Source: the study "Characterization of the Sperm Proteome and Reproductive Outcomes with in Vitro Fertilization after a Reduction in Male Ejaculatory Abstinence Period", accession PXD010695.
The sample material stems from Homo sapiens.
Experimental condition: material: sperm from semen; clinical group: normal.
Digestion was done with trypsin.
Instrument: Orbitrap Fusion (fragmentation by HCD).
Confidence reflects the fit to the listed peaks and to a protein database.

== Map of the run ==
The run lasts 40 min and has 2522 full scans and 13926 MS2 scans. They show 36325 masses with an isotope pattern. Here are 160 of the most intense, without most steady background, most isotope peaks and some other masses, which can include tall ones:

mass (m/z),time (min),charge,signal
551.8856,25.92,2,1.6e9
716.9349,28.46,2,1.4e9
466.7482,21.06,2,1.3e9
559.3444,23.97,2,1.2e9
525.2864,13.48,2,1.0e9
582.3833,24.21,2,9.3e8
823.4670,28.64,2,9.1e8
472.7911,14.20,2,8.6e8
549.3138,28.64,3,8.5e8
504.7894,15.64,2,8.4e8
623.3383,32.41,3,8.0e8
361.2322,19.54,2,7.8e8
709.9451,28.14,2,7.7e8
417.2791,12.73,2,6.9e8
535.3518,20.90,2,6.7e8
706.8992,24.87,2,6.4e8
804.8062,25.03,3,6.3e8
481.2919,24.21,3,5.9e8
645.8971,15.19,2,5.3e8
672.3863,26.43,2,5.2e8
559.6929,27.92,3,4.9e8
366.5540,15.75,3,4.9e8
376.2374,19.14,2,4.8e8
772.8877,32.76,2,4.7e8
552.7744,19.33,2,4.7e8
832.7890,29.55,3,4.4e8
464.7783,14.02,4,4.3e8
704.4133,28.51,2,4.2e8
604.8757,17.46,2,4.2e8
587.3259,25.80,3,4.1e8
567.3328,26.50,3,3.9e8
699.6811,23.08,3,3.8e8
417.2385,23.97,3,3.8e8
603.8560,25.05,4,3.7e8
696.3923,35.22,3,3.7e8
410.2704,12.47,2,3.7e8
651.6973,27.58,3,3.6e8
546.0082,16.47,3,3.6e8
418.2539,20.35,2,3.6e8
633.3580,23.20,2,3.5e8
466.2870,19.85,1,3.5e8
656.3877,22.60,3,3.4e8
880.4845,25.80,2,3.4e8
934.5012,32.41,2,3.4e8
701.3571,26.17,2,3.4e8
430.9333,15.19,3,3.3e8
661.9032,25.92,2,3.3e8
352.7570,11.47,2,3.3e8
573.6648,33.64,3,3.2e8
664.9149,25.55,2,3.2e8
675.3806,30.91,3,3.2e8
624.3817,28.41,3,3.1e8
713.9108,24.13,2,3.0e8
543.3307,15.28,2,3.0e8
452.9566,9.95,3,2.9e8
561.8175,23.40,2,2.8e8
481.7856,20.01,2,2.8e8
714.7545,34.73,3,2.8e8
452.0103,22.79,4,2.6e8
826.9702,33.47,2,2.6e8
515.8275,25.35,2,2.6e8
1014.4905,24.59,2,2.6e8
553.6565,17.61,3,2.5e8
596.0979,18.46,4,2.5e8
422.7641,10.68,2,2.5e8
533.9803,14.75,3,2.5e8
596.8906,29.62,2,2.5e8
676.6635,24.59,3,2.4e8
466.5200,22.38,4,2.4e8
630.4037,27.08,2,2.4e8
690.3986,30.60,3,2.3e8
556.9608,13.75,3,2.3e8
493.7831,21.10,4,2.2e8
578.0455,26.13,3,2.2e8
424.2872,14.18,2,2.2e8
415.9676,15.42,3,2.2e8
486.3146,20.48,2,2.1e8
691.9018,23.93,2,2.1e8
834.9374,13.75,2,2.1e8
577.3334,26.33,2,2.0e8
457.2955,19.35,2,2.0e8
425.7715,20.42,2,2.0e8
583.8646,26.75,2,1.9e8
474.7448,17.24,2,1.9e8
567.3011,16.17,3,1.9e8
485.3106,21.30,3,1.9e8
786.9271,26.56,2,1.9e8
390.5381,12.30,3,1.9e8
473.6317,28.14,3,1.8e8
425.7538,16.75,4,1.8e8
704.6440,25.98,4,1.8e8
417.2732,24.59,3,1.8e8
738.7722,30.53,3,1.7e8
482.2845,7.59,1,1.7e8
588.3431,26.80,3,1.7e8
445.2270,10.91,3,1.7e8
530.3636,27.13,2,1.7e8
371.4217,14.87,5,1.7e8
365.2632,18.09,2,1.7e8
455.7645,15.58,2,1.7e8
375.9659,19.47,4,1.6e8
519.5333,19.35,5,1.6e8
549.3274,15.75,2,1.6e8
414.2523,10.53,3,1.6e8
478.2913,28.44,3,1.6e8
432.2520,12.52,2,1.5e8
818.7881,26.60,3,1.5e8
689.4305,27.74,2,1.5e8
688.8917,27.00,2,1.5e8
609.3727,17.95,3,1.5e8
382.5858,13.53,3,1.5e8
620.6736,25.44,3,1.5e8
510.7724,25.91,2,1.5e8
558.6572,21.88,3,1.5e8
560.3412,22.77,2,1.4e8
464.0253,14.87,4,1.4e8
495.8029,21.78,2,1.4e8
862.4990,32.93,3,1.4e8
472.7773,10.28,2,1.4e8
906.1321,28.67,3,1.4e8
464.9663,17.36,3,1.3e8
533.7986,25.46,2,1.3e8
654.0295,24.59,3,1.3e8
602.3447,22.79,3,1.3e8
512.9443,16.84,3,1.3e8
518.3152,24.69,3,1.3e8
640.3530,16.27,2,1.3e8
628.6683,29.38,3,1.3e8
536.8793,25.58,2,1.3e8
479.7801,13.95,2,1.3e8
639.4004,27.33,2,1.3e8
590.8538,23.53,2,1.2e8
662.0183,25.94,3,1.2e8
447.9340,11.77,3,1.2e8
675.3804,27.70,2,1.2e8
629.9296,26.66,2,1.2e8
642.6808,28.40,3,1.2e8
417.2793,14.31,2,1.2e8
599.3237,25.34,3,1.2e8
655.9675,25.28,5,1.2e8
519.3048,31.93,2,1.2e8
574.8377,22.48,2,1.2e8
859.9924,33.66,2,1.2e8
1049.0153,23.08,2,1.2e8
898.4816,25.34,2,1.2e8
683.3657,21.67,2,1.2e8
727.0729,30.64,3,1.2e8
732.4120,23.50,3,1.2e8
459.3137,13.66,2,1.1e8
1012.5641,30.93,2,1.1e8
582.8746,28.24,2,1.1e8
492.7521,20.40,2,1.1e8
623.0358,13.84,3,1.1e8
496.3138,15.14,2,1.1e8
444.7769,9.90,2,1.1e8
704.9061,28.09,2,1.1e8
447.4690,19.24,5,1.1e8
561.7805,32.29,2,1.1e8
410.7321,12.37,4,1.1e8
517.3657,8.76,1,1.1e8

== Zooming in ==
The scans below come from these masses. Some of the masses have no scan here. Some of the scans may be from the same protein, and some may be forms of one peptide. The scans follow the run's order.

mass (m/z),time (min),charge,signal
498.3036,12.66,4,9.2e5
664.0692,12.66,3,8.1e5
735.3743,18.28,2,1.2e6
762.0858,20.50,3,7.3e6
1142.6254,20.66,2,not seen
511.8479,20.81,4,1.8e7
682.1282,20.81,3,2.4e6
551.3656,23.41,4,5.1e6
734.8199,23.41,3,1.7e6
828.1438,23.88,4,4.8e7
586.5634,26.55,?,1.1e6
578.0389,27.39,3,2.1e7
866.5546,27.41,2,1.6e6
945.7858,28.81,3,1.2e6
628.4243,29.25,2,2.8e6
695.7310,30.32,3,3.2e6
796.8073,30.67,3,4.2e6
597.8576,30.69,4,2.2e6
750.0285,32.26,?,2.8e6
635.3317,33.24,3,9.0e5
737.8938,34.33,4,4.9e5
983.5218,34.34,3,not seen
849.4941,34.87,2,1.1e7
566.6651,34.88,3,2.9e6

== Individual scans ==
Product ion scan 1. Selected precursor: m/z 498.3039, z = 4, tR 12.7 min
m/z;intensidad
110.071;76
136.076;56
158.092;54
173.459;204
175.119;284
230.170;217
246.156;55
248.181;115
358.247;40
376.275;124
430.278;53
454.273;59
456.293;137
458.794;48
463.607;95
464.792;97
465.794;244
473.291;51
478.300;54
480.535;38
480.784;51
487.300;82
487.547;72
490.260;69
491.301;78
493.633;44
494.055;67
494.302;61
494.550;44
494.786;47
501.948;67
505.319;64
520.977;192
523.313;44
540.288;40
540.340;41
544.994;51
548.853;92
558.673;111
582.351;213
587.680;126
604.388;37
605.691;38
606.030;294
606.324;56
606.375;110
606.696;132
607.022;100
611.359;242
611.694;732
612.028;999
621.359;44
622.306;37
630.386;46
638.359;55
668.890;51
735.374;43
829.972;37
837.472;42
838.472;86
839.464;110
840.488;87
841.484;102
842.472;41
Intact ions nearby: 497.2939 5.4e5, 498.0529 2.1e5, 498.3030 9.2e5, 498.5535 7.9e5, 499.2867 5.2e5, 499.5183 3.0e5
Peptide call: [+229.1629]-QK[+229.1629]TEEK[+229.1629]EIAAR (99%)
Source protein: Transducin-like enhancer protein 4 (TLE4, Q04727)
What each peak is: [(175.119, "y1"), (246.156, "y2"), (430.278, "y4"), (458.794, "y6^2"), (523.313, "y7^2"), (638.359, "y9^2"), (544.994, "y10^3"), (358.247, "b2^2"), (473.291, "b4^2"), (520.977, "b7^3"), (558.673, "b8^3"), (582.351, "b9^3"), (606.030, "b10^3"), (158.092, "y1-17"), (230.170, "tag ion")]

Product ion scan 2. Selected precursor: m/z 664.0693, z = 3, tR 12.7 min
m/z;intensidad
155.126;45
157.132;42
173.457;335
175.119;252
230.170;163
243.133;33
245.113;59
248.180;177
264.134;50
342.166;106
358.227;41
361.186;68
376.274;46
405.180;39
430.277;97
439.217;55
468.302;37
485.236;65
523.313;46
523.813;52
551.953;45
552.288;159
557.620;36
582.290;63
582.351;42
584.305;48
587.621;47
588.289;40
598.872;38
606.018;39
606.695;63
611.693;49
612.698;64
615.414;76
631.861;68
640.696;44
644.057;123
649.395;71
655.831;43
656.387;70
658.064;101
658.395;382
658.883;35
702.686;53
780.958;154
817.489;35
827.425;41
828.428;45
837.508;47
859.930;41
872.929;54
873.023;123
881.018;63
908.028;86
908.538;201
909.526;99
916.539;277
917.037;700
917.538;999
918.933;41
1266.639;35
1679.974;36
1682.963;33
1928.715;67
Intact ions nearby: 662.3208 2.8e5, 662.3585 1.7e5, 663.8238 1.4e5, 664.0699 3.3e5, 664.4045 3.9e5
The same neutral mass as scan 1, at another charge and at about the same time. The peaks in common include scan 1's y1, y4 and y7^2.
Peptide call: [+229.1629]-QK[+229.1629]TEEK[+229.1629]EIAAR (99%)
Source protein: Transducin-like enhancer protein 4 (TLE4, Q04727)
What each peak is: [(175.119, "y1"), (430.277, "y4"), (523.313, "y7^2"), (358.227, "b1"), (780.958, "b7^2"), (837.508, "b8^2"), (873.023, "b9^2"), (908.538, "b10^2"), (658.064, "parent-18^3"), (658.395, "parent-17^3"), (230.170, "tag ion"), (523.813, "y7^2+i")]

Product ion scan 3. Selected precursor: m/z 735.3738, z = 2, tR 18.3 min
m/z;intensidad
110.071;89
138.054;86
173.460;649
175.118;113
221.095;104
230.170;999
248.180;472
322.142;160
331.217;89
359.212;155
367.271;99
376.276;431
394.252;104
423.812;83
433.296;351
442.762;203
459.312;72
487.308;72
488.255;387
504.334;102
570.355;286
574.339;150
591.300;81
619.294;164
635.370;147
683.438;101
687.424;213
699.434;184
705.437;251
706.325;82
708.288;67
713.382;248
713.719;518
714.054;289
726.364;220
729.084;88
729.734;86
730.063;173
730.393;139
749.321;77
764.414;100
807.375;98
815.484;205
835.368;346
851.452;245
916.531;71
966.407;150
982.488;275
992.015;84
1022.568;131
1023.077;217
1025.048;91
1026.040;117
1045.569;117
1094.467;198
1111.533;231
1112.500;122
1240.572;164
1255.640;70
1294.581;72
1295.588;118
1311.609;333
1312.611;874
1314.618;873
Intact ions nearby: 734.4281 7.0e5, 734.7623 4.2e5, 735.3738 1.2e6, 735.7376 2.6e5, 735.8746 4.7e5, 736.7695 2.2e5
Peptide call: [+229.1629]-EEMSEMQK[+229.1629] (99%)
Source protein: Dynein regulatory complex subunit 4 (GAS8, O95995) (or a close relative)
What each peak is: [(376.276, "y1"), (504.334, "y2"), (635.370, "y3"), (764.414, "y4"), (851.452, "y5"), (982.488, "y6"), (1111.533, "y7"), (359.212, "b1"), (488.255, "b2"), (619.294, "b3"), (706.325, "b4"), (835.368, "b5"), (966.407, "b6"), (1094.467, "b7"), (487.308, "y2-17"), (331.217, "a1"), (591.300, "a3"), (807.375, "a5"), (726.364, "parent-18^2"), (230.170, "tag ion")]

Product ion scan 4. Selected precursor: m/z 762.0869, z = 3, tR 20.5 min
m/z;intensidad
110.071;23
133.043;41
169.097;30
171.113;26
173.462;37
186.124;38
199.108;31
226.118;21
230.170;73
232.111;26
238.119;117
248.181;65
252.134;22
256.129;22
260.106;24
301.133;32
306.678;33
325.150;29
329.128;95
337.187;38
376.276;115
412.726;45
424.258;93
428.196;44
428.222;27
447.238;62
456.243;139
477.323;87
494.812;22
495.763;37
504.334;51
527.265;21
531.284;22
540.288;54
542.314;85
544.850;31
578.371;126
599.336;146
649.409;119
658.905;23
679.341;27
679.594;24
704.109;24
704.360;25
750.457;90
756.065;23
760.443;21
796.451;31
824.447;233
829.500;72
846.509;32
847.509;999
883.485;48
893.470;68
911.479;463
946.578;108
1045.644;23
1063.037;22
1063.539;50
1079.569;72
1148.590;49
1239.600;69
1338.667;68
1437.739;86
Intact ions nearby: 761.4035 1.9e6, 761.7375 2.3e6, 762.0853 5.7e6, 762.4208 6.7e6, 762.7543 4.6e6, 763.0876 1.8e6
Peptide call: [+229.1629]-GGPTGPQSPAC[+57.0215]VVPTATTK[+229.1629] (99%)
Source protein: Speriolin (SPATC1, Q76KD6)
What each peak is: [(376.276, "y1"), (477.323, "y2"), (578.371, "y3"), (649.409, "y4"), (750.457, "y5"), (847.509, "y6"), (424.258, "y6^2"), (946.578, "y7"), (1045.644, "y8"), (542.314, "b4"), (599.336, "b5"), (824.447, "b7"), (911.479, "b8"), (1079.569, "b10"), (1239.600, "b11"), (1338.667, "b12"), (1437.739, "b13"), (829.500, "y6-18"), (893.470, "b8-18"), (796.451, "a7"), (883.485, "a8"), (169.097, "int PA"), (171.113, "int PT-28"), (199.108, "int PT"), (226.118, "int PQ"), (232.111, "int C[+57.0215]V-28"), (238.119, "int GPT-18"), (256.129, "int GPT"), (260.106, "int C[+57.0215]V"), (329.128, "int PAC[+57.0215]"), (428.196, "int PAC[+57.0215]V"), (527.265, "int PAC[+57.0215]VV"), (133.043, "Imm-C(cam)"), (230.170, "tag ion")]

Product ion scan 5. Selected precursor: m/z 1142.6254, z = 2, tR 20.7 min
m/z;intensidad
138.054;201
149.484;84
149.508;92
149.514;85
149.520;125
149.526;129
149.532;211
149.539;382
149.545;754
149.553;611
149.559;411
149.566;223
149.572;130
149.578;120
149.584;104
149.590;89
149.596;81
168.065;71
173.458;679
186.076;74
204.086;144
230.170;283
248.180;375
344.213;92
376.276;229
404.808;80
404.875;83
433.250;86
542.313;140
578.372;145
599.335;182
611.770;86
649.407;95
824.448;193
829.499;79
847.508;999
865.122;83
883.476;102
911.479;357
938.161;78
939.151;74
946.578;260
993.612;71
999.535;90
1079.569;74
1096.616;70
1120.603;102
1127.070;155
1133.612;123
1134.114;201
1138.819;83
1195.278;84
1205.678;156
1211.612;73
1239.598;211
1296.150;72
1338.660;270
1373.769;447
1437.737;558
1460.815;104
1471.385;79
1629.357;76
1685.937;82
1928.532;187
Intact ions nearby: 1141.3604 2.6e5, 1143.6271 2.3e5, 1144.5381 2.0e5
The same neutral mass as scan 4, in a different charge state and at about the same time. Shared peaks include that scan's b11, b12, b13, y1, y3, y4, y6 and y7.
Peptide call: [+229.1629]-GGPTGPQSPAC[+57.0215]VVPTATTK[+229.1629] (99%)
Source protein: Speriolin (SPATC1, Q76KD6)
What each peak is: [(376.276, "y1"), (578.372, "y3"), (649.407, "y4"), (847.508, "y6"), (946.578, "y7"), (1205.678, "y9"), (1373.769, "y11"), (999.535, "y18^2"), (344.213, "b2"), (542.313, "b4"), (599.335, "b5"), (824.448, "b7"), (911.479, "b8"), (1079.569, "b10"), (1239.598, "b11"), (1338.660, "b12"), (1437.737, "b13"), (829.499, "y6-18"), (1211.612, "a11"), (1133.612, "parent-18^2"), (1134.114, "parent-17^2"), (230.170, "tag ion")]

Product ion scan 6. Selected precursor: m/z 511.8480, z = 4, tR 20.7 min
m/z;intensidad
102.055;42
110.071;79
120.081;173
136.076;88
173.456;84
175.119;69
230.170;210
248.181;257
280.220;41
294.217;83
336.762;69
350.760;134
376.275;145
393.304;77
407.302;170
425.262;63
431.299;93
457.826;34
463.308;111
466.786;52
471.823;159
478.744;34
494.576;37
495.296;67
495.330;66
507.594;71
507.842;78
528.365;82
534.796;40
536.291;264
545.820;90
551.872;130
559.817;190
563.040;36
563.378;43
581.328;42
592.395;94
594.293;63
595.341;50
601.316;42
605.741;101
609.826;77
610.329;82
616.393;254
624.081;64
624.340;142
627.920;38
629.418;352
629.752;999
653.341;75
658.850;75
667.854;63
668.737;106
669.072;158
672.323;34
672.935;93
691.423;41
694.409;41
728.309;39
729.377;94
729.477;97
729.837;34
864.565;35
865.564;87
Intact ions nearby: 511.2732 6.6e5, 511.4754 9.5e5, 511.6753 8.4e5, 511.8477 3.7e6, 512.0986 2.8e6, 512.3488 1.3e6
Peptide call: [+229.1629]-K[+229.1629]LIELQAGK[+229.1629]K[+229.1629] (99%)
Source protein: Glucosidase 2 subunit beta (PRKCSH, P14314)
What each peak is: [(376.275, "y1"), (431.299, "y4^2"), (495.330, "y5^2"), (551.872, "y6^2"), (616.393, "y7^2"), (672.935, "y8^2"), (729.477, "y9^2"), (294.217, "b1^2"), (350.760, "b2^2"), (407.302, "b3^2"), (471.823, "b4^2"), (528.365, "b5^2"), (592.395, "b6^2"), (627.920, "b7^2"), (463.308, "b4-17^2"), (507.594, "parent-17^4"), (102.055, "Imm-E"), (230.170, "tag ion"), (507.842, "parent-17^4+i")]

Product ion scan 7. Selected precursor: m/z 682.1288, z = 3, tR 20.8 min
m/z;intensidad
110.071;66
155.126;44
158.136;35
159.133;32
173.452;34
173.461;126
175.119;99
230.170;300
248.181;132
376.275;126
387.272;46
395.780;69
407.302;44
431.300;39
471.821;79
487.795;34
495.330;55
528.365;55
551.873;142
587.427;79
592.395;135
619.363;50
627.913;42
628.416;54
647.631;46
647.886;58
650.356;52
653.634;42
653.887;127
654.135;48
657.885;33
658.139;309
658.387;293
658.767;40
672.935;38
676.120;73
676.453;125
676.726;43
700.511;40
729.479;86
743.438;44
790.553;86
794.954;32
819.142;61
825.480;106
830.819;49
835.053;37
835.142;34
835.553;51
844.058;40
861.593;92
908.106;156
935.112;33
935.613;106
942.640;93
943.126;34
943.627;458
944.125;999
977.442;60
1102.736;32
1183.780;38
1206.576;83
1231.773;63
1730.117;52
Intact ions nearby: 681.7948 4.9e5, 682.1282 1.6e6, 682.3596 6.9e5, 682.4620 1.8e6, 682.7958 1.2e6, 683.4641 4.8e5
Same neutral mass as scan 6, in a different charge state and at about the same time. Shared peaks include scan 6's b6^2, b7^2, y1, y4^2, y5^2, y6^2, y8^2 and y9^2.
Peptide call: [+229.1629]-K[+229.1629]LIELQAGK[+229.1629]K[+229.1629] (99%)
Source protein: Glucosidase 2 subunit beta (PRKCSH, P14314)
What each peak is: [(376.275, "y1"), (790.553, "y3"), (395.780, "y3^2"), (861.593, "y4"), (431.300, "y4^2"), (495.330, "y5^2"), (1102.736, "y6"), (551.873, "y6^2"), (1231.773, "y7"), (672.935, "y8^2"), (729.479, "y9^2"), (587.427, "b1"), (700.511, "b2"), (407.302, "b3^2"), (942.640, "b4"), (471.821, "b4^2"), (528.365, "b5^2"), (1183.780, "b6"), (592.395, "b6^2"), (627.913, "b7^2"), (835.053, "b9^2"), (387.272, "y3-17^2"), (676.120, "parent-18^3"), (676.453, "parent-17^3"), (230.170, "tag ion"), (628.416, "b7^2+i"), (835.553, "b9^2+i")]

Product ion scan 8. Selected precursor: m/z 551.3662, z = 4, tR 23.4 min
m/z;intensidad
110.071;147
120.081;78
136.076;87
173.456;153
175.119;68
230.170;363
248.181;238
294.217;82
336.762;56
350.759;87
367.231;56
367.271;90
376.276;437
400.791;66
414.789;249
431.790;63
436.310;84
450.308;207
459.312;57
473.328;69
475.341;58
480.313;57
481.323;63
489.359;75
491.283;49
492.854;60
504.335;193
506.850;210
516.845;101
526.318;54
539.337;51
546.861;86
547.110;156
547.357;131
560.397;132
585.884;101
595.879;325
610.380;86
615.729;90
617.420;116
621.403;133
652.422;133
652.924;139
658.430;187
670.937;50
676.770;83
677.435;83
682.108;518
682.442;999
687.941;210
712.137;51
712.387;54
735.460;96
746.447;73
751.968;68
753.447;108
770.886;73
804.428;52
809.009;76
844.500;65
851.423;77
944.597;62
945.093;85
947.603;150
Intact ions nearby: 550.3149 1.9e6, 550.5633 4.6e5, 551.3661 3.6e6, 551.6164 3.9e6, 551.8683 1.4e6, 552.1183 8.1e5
Peptide call: [+229.1629]-K[+229.1629]LQALSAAVEK[+229.1629]K[+229.1629] (99%)
Source protein: Dynein regulatory complex subunit 4 (GAS8, O95995)
What each peak is: [(376.276, "y1"), (367.271, "y2^2"), (431.790, "y3^2"), (481.323, "y4^2"), (516.845, "y5^2"), (595.879, "y7^2"), (652.422, "y8^2"), (687.941, "y9^2"), (751.968, "y10^2"), (539.337, "y11^3"), (294.217, "b1^2"), (350.759, "b2^2"), (414.789, "b3^2"), (450.308, "b4^2"), (506.850, "b5^2"), (585.884, "b7^2"), (621.403, "b8^2"), (670.937, "b9^2"), (735.460, "b10^2"), (546.861, "parent-18^4"), (547.110, "parent-17^4"), (230.170, "tag ion"), (547.357, "parent-17^4+i"), (652.924, "y8^2+i")]

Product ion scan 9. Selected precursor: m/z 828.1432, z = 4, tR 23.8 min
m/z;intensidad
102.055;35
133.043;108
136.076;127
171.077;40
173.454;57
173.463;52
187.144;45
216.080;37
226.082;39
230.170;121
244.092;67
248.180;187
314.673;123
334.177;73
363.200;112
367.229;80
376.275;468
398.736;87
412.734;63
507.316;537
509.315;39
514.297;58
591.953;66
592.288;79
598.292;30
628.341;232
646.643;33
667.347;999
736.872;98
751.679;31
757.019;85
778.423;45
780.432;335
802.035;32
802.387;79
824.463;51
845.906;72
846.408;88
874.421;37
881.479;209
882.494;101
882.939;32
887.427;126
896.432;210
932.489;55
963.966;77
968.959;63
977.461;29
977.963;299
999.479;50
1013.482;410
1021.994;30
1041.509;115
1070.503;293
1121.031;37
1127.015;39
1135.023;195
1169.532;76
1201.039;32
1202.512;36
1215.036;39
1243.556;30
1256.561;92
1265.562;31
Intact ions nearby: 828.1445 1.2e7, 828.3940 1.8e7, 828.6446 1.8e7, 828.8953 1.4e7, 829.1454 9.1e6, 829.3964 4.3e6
Peptide call: no confident match

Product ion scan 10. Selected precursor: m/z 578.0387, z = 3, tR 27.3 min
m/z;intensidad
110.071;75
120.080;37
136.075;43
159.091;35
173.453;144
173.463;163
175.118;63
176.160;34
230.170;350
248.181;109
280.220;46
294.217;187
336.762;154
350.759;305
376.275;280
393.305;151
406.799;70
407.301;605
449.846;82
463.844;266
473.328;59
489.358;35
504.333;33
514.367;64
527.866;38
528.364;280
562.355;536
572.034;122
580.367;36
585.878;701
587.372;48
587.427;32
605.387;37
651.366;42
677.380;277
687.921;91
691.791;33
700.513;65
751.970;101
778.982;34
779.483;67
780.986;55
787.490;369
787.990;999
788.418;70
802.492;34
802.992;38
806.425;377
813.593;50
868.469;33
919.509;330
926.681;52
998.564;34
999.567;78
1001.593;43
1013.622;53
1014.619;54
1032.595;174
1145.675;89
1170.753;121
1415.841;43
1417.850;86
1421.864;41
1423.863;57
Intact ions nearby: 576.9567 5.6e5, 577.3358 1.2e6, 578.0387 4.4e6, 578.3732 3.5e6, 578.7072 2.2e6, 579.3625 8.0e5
Peptide call: [+229.1629]-K[+229.1629]ILIEDWK[+229.1629] (99%)
Source protein: Glucosidase 2 subunit beta (PRKCSH, P14314)
What each peak is: [(376.275, "y1"), (562.355, "y2"), (677.380, "y3"), (806.425, "y4"), (919.509, "y5"), (1032.595, "y6"), (1145.675, "y7"), (587.427, "b1"), (294.217, "b1^2"), (700.513, "b2"), (350.759, "b2^2"), (813.593, "b3"), (407.301, "b3^2"), (926.681, "b4"), (463.844, "b4^2"), (528.364, "b5^2"), (1170.753, "b6"), (585.878, "b6^2"), (788.418, "y4-18"), (572.034, "parent-18^3"), (159.091, "Imm-W"), (230.170, "tag ion")]

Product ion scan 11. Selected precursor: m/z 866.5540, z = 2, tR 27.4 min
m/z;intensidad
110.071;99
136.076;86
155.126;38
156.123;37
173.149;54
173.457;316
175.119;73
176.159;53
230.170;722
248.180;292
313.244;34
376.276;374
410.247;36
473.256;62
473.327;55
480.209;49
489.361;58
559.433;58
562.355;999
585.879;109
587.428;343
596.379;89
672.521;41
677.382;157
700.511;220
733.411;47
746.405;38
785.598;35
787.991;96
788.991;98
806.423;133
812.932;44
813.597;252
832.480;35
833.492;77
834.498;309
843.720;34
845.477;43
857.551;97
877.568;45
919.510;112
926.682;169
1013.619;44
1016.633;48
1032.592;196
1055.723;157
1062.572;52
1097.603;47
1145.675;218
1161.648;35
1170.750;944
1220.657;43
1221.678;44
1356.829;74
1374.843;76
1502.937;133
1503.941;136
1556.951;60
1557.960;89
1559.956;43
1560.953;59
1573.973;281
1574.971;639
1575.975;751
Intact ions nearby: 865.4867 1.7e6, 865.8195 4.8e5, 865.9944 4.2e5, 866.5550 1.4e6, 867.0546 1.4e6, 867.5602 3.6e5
Same neutral mass as scan 10, in a different charge state and at about the same time. Shared peaks include that scan's b6^2, y1, y2, y3, y4, y5, y6 and y7.
Peptide call: [+229.1629]-K[+229.1629]ILIEDWK[+229.1629] (99%)
Source protein: Glucosidase 2 subunit beta (PRKCSH, P14314)
What each peak is: [(376.276, "y1"), (562.355, "y2"), (677.382, "y3"), (806.423, "y4"), (919.510, "y5"), (1032.592, "y6"), (1145.675, "y7"), (587.428, "b1"), (700.511, "b2"), (813.597, "b3"), (926.682, "b4"), (1055.723, "b5"), (1170.750, "b6"), (585.879, "b6^2"), (1356.829, "b7"), (559.433, "a1"), (672.521, "a2"), (785.598, "a3"), (857.551, "parent-18^2"), (230.170, "tag ion")]

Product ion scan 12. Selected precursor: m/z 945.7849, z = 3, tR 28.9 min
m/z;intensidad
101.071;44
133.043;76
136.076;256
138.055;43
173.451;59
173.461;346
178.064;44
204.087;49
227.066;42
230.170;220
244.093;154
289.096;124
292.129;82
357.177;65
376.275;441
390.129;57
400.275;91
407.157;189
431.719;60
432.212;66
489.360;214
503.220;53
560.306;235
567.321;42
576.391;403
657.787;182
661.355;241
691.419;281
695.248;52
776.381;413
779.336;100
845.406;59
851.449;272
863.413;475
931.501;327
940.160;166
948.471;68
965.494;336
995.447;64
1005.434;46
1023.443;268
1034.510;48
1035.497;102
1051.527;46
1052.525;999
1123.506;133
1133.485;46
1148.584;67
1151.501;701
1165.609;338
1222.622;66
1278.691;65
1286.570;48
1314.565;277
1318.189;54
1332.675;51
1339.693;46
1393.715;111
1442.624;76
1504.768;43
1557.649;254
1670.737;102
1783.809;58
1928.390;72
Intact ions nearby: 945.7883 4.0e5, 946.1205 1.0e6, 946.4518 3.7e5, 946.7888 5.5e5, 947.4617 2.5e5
Peptide call: [+229.1629]-GLC[+57.0215]TN[+0.9840]SC[+57.0215]QYQDLLSNC[+57.0215]DSLK[+229.1629] (99%)
Source protein: Cysteine-rich secretory protein 2 (CRISP2, P16562)
What each peak is: [(376.275, "y1"), (489.360, "y2"), (576.391, "y3"), (691.419, "y4"), (851.449, "y5"), (965.494, "y6"), (1052.525, "y7"), (1165.609, "y8"), (1278.691, "y9"), (1393.715, "y10"), (400.275, "b2"), (560.306, "b3"), (661.355, "b4"), (776.381, "b5"), (863.413, "b6"), (1023.443, "b7"), (1151.501, "b8"), (1314.565, "b9"), (1442.624, "b10"), (1557.649, "b11"), (1670.737, "b12"), (1783.809, "b13"), (948.471, "y6-17"), (1034.510, "y7-18"), (1035.497, "y7-17"), (1148.584, "y8-17"), (845.406, "b6-18"), (1005.434, "b7-18"), (1133.485, "b8-18"), (995.447, "a7"), (1123.506, "a8"), (1286.570, "a9"), (244.093, "int QD"), (289.096, "int C[+57.0215]Q"), (292.129, "int QY"), (357.177, "int QDL"), (407.157, "int YQD"), (101.071, "Imm-Q"), (133.043, "Imm-C(cam)"), (136.076, "Imm-Y"), (230.170, "tag ion")]

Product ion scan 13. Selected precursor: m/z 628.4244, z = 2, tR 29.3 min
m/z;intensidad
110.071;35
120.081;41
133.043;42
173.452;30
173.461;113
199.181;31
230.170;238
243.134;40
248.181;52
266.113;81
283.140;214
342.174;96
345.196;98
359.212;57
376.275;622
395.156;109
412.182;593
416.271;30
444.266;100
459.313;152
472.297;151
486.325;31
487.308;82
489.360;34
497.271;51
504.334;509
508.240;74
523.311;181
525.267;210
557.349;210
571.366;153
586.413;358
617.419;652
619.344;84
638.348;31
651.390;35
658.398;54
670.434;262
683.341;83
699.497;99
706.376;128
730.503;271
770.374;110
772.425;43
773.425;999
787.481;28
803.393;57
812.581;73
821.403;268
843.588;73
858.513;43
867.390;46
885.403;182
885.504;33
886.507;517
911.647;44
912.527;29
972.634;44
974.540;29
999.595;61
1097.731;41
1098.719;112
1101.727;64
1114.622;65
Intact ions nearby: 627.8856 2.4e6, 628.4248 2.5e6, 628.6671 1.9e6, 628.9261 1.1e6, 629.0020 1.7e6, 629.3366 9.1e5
Peptide call: [+229.1629]-DVLLPLK[+229.1629] (99%)
Source protein: Ubiquitin-conjugating enzyme E2 J1 (UBE2J1, Q9Y385)
What each peak is: [(376.275, "y1"), (489.360, "y2"), (586.413, "y3"), (699.497, "y4"), (812.581, "y5"), (911.647, "y6"), (345.196, "b1"), (444.266, "b2"), (557.349, "b3"), (670.434, "b4"), (416.271, "a2"), (230.170, "tag ion")]
Probable co-eluting peptide: [+229.1629]-EIVSDLIDSC[+57.0215]M[+15.9949]K[+229.1629], charge 3, m/z 628.67; its peaks: b2 472.297, y2 523.311, b3 571.366, b4 658.398, y3 683.341, y4 770.374, b5 773.425, y5 885.403, b6 886.507, b7 999.595, b8 1114.622

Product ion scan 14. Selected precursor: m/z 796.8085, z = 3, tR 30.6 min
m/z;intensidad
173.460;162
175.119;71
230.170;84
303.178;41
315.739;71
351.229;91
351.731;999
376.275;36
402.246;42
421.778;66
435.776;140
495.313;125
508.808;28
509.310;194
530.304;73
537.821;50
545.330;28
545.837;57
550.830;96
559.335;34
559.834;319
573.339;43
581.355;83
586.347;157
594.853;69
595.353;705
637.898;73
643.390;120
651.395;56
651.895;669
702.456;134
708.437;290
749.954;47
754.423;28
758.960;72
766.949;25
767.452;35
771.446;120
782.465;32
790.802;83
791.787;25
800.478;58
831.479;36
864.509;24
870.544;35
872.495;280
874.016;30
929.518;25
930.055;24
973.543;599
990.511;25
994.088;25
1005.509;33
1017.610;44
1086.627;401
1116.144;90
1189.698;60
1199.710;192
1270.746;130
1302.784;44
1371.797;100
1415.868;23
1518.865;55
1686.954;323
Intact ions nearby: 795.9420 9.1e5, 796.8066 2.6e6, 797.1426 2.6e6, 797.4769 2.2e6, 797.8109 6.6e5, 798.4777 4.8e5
Peptide call: [+229.1629]-K[+229.1629]DPAFTALLTTQLQVQR (99%)
Source protein: Cysteine-rich secretory protein 2 (CRISP2, P16562)
What each peak is: [(175.119, "y1"), (303.178, "y2"), (402.246, "y3"), (530.304, "y4"), (643.390, "y5"), (771.446, "y6"), (872.495, "y7"), (973.543, "y8"), (1086.627, "y9"), (1199.710, "y10"), (1270.746, "y11"), (1371.797, "y12"), (1518.865, "y13"), (1686.954, "y15"), (702.456, "b2"), (351.731, "b2^2"), (870.544, "b4"), (435.776, "b4^2"), (1017.610, "b5"), (509.310, "b5^2"), (559.834, "b6^2"), (1189.698, "b7"), (595.353, "b7^2"), (1302.784, "b8"), (651.895, "b8^2"), (1415.868, "b9"), (708.437, "b9^2"), (758.960, "b10^2"), (930.055, "b13^2"), (994.088, "b14^2"), (754.423, "y6-17"), (550.830, "b6-18^2"), (586.347, "b7-18^2"), (749.954, "b10-18^2"), (800.478, "b11-18^2"), (864.509, "b12-18^2"), (790.802, "parent-18^3"), (230.170, "tag ion")]

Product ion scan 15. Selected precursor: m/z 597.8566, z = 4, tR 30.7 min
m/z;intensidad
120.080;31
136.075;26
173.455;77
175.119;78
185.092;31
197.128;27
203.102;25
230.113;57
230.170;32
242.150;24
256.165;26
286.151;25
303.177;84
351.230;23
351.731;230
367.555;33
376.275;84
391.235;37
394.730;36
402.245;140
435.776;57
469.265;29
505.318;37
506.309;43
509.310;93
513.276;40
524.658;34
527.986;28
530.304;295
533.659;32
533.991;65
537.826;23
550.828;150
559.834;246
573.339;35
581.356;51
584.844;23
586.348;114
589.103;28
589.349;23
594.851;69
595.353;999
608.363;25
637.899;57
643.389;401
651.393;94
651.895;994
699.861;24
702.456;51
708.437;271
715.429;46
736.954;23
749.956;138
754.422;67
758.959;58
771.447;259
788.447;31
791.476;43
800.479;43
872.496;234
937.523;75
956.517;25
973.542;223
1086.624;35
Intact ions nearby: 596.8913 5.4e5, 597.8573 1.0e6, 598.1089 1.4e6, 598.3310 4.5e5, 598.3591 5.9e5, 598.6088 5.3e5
The same neutral mass as scan 14, at another charge and at about the same time. Shared peaks include scan 14's y2, y3, y4, y5, y6, y7, y8 and y9.
Peptide call: [+229.1629]-K[+229.1629]DPAFTALLTTQLQVQR (99%)
Source protein: Cysteine-rich secretory protein 2 (CRISP2, P16562)
What each peak is: [(175.119, "y1"), (303.177, "y2"), (402.245, "y3"), (530.304, "y4"), (643.389, "y5"), (771.447, "y6"), (872.496, "y7"), (973.542, "y8"), (1086.624, "y9"), (702.456, "b2"), (351.731, "b2^2"), (435.776, "b4^2"), (509.310, "b5^2"), (559.834, "b6^2"), (595.353, "b7^2"), (651.895, "b8^2"), (708.437, "b9^2"), (758.959, "b10^2"), (286.151, "y2-17"), (513.276, "y4-17"), (754.422, "y6-17"), (956.517, "y8-17"), (550.828, "b6-18^2"), (586.348, "b7-18^2"), (749.956, "b10-18^2"), (800.479, "b11-18^2"), (185.092, "int TT-18"), (203.102, "int TT"), (230.113, "int TQ"), (242.150, "int QL"), (120.080, "Imm-F"), (230.170, "tag ion")]

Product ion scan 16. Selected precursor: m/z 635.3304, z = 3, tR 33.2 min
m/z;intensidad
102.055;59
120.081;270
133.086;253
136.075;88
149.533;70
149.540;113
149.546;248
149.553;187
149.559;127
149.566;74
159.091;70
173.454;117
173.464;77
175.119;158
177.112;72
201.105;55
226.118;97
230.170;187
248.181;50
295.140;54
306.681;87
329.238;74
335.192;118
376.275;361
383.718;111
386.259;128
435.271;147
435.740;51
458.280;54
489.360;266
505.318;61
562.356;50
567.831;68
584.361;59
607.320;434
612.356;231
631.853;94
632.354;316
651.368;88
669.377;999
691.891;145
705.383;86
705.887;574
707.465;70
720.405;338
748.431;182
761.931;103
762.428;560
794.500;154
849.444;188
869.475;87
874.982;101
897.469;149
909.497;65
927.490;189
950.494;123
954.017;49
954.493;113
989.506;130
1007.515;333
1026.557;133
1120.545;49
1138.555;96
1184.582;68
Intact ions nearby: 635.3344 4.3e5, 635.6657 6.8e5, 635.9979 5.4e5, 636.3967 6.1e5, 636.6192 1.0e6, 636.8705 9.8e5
Peptide call: [+229.1629]-VGPEGPMGTELGDFLR (99%)
Source protein: Non-receptor tyrosine-protein kinase TNK1 (TNK1, Q13470)
What each peak is: [(175.119, "y1"), (435.271, "y3"), (607.320, "y5"), (720.405, "y6"), (849.444, "y7"), (950.494, "y8"), (1007.515, "y9"), (1138.555, "y10"), (329.238, "b1"), (386.259, "b2"), (612.356, "b4"), (669.377, "b5"), (897.469, "b7"), (954.493, "b8"), (1184.582, "b10"), (989.506, "y9-18"), (1120.545, "y10-18"), (651.368, "b5-18"), (584.361, "a4"), (869.475, "a7"), (102.055, "Imm-E"), (120.081, "Imm-F"), (230.170, "tag ion")]

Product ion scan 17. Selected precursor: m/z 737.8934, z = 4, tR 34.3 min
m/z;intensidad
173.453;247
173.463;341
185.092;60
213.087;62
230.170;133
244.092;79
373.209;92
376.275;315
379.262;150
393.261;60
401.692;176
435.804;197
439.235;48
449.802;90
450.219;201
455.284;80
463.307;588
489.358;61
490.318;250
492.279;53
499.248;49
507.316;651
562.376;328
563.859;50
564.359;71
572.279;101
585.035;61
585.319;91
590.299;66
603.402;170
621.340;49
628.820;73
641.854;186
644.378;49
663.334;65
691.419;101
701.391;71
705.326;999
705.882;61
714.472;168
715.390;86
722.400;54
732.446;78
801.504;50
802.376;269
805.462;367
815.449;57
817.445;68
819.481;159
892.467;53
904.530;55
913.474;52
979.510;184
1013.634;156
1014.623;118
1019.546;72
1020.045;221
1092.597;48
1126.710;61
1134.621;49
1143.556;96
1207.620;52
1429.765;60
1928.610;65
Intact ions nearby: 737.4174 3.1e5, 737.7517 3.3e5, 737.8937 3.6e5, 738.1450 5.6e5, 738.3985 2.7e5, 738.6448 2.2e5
Peptide call: [+229.1629]-SGSEDPPPFLSVTGLTETVNEVSK[+229.1629] (90%)
Source protein: T-complex protein 11 homolog (TCP11, Q8WWU5)
What each peak is: [(376.275, "y1"), (463.307, "y2"), (562.376, "y3"), (691.419, "y4"), (805.462, "y5"), (904.530, "y6"), (1134.621, "y8"), (590.299, "b4"), (705.326, "b5"), (802.376, "b6"), (1143.556, "b9"), (373.209, "int TGLT"), (439.235, "int PPPF"), (230.170, "tag ion")]

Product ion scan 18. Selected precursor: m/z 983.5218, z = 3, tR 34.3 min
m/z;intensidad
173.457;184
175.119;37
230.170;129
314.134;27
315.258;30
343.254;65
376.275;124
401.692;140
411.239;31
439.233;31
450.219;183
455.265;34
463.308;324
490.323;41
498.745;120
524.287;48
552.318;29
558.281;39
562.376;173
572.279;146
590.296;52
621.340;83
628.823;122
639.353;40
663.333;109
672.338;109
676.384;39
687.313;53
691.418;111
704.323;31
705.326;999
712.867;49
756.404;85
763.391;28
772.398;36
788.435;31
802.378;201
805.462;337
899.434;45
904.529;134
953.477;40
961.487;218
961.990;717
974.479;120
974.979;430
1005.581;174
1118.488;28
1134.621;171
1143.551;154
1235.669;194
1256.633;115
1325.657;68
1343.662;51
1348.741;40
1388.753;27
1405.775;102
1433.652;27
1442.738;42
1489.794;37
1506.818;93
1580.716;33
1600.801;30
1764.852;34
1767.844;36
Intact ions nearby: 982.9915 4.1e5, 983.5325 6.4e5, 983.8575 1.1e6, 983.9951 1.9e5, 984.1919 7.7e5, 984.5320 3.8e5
Same neutral mass as scan 17, at another charge and at about the same time. Recurring here: that scan's b9, y1, y2, y3, y4, y5, y6 and y8.
Peptide call: [+229.1629]-SGSEDPPPFLSVTGLTETVNEVSK[+229.1629] (99%)
Source protein: T-complex protein 11 homolog (TCP11, Q8WWU5)
What each peak is: [(376.275, "y1"), (463.308, "y2"), (562.376, "y3"), (691.418, "y4"), (805.462, "y5"), (904.529, "y6"), (1005.581, "y7"), (1134.621, "y8"), (1235.669, "y9"), (1348.741, "y10"), (1405.775, "y11"), (1506.818, "y12"), (590.296, "b4"), (705.326, "b5"), (802.378, "b6"), (899.434, "b7"), (1143.551, "b9"), (1256.633, "b10"), (1343.662, "b11"), (1442.738, "b12"), (1600.801, "b14"), (788.435, "y5-17"), (1388.753, "y11-17"), (1489.794, "y12-17"), (687.313, "b5-18"), (1325.657, "b11-18"), (439.233, "int PPPF"), (455.265, "int PPFL"), (552.318, "int PPPFL"), (639.353, "int PPPFLS"), (230.170, "tag ion")]

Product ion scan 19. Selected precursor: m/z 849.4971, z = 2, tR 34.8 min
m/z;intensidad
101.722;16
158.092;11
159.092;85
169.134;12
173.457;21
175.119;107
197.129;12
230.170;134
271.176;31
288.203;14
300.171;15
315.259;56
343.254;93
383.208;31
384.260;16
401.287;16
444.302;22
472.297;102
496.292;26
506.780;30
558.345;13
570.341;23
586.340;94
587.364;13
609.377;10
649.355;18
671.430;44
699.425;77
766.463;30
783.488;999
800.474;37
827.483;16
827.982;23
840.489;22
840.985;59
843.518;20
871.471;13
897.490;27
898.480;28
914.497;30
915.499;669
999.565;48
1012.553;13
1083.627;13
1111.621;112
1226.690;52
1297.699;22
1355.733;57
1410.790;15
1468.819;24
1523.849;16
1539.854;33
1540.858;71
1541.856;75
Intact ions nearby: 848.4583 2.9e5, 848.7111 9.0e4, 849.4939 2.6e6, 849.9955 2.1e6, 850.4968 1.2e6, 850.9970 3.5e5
Peptide call: [+229.1629]-LENITDPVWLLR (99%)
Source protein: T-complex protein 11 homolog (TCP11, Q8WWU5)
What each peak is: [(175.119, "y1"), (288.203, "y2"), (401.287, "y3"), (587.364, "y4"), (783.488, "y6"), (999.565, "y8"), (1226.690, "y10"), (1355.733, "y11"), (343.254, "b1"), (472.297, "b2"), (586.340, "b3"), (699.425, "b4"), (800.474, "b5"), (915.499, "b6"), (1012.553, "b7"), (1111.621, "b8"), (1297.699, "b9"), (1410.790, "b10"), (158.092, "y1-17"), (271.176, "y2-17"), (384.260, "y3-17"), (570.341, "y4-17"), (766.463, "y6-17"), (897.490, "b6-18"), (898.480, "b6-17"), (315.259, "a1"), (444.302, "a2"), (558.345, "a3"), (671.430, "a4"), (1083.627, "a8"), (840.489, "parent-18^2"), (840.985, "parent-17^2"), (169.134, "int PV-28"), (197.129, "int PV"), (300.171, "int WL"), (383.208, "int PVW"), (496.292, "int PVWL"), (609.377, "int PVWLL"), (159.092, "Imm-W"), (230.170, "tag ion")]

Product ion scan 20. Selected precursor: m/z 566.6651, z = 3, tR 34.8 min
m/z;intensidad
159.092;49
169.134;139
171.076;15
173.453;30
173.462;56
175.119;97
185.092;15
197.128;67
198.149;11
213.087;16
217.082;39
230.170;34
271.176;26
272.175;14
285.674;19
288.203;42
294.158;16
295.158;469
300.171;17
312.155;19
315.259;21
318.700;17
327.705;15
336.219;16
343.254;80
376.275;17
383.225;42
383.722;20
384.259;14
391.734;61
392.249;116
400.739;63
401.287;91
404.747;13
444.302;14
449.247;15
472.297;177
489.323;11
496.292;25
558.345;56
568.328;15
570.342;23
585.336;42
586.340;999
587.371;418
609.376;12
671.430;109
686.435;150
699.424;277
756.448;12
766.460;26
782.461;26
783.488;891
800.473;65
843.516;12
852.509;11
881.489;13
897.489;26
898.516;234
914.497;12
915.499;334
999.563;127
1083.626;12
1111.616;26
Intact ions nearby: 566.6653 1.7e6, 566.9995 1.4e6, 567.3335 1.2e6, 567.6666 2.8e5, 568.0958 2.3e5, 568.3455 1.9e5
The same neutral mass as scan 19, in a different charge state and at about the same time. Recurring here: that scan's b6, b8, y1, y2, y3, y4, y6 and y8.
Peptide call: [+229.1629]-LENITDPVWLLR (99%)
Source protein: T-complex protein 11 homolog (TCP11, Q8WWU5)
What each peak is: [(175.119, "y1"), (288.203, "y2"), (401.287, "y3"), (587.371, "y4"), (686.435, "y5"), (783.488, "y6"), (392.249, "y6^2"), (898.516, "y7"), (999.563, "y8"), (343.254, "b1"), (472.297, "b2"), (586.340, "b3"), (699.424, "b4"), (800.473, "b5"), (915.499, "b6"), (1111.616, "b8"), (271.176, "y2-17"), (384.259, "y3-17"), (570.342, "y4-17"), (285.674, "y4-17^2"), (766.460, "y6-17"), (881.489, "y7-17"), (568.328, "b3-18"), (782.461, "b5-18"), (897.489, "b6-18"), (315.259, "a1"), (444.302, "a2"), (558.345, "a3"), (671.430, "a4"), (1083.626, "a8"), (169.134, "int PV-28"), (185.092, "int DP-28"), (197.128, "int PV"), (213.087, "int DP"), (217.082, "int TD"), (272.175, "int WL-28"), (300.171, "int WL"), (312.155, "int DPV"), (496.292, "int PVWL"), (609.376, "int PVWLL"), (159.092, "Imm-W"), (230.170, "tag ion")]

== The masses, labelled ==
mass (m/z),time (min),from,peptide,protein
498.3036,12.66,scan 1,[+229.1629]-QK[+229.1629]TEEK[+229.1629]EIAAR,TLE4
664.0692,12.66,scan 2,[+229.1629]-QK[+229.1629]TEEK[+229.1629]EIAAR,TLE4
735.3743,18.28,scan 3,[+229.1629]-EEMSEMQK[+229.1629],GAS8 (or a close relative)
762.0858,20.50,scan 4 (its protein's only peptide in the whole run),[+229.1629]-GGPTGPQSPAC[+57.0215]VVPTATTK[+229.1629],SPATC1 (rests on one peptide)
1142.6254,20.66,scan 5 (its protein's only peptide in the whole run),[+229.1629]-GGPTGPQSPAC[+57.0215]VVPTATTK[+229.1629],SPATC1 (rests on one peptide)
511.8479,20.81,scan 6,[+229.1629]-K[+229.1629]LIELQAGK[+229.1629]K[+229.1629],PRKCSH
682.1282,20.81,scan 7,[+229.1629]-K[+229.1629]LIELQAGK[+229.1629]K[+229.1629],PRKCSH
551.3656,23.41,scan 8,[+229.1629]-K[+229.1629]LQALSAAVEK[+229.1629]K[+229.1629],GAS8
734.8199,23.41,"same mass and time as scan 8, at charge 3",[+229.1629]-K[+229.1629]LQALSAAVEK[+229.1629]K[+229.1629],GAS8
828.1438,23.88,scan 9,unlabelled,-
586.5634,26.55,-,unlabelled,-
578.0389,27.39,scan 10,[+229.1629]-K[+229.1629]ILIEDWK[+229.1629],PRKCSH
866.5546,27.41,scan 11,[+229.1629]-K[+229.1629]ILIEDWK[+229.1629],PRKCSH
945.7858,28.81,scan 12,[+229.1629]-GLC[+57.0215]TN[+0.9840]SC[+57.0215]QYQDLLSNC[+57.0215]DSLK[+229.1629],CRISP2
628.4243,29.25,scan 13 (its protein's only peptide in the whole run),[+229.1629]-DVLLPLK[+229.1629],UBE2J1 (rests on one peptide)
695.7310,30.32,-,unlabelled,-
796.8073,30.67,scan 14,[+229.1629]-K[+229.1629]DPAFTALLTTQLQVQR,CRISP2
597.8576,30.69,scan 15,[+229.1629]-K[+229.1629]DPAFTALLTTQLQVQR,CRISP2
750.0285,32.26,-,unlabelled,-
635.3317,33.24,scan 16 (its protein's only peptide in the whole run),[+229.1629]-VGPEGPMGTELGDFLR,TNK1 (rests on one peptide)
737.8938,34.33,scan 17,[+229.1629]-SGSEDPPPFLSVTGLTETVNEVSK[+229.1629],TCP11
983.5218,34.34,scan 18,[+229.1629]-SGSEDPPPFLSVTGLTETVNEVSK[+229.1629],TCP11
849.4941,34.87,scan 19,[+229.1629]-LENITDPVWLLR,TCP11
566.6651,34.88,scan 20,[+229.1629]-LENITDPVWLLR,TCP11

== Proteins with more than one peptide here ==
- Scans 3 and 8: 2 peptides of Dynein regulatory complex subunit 4 (GAS8, O95995). These scans cover residues 288-295 and 370-381 of its 478 residues. 1 of the peptides could also come from a close relative.
- Scans 6, 7, 10 and 11: 2 peptides of Glucosidase 2 subunit beta (PRKCSH, P14314). These scans cover residues 142-149 and 158-167 of its 528 residues.
- Scans 12, 14 and 15: 2 peptides of Cysteine-rich secretory protein 2 (CRISP2, P16562). These scans cover residues 22-38 and 199-218 of its 243 residues.
- Scans 17, 18, 19 and 20: 2 peptides of T-complex protein 11 homolog (TCP11, Q8WWU5). These scans cover residues 34-57 and 182-193 of its 503 residues.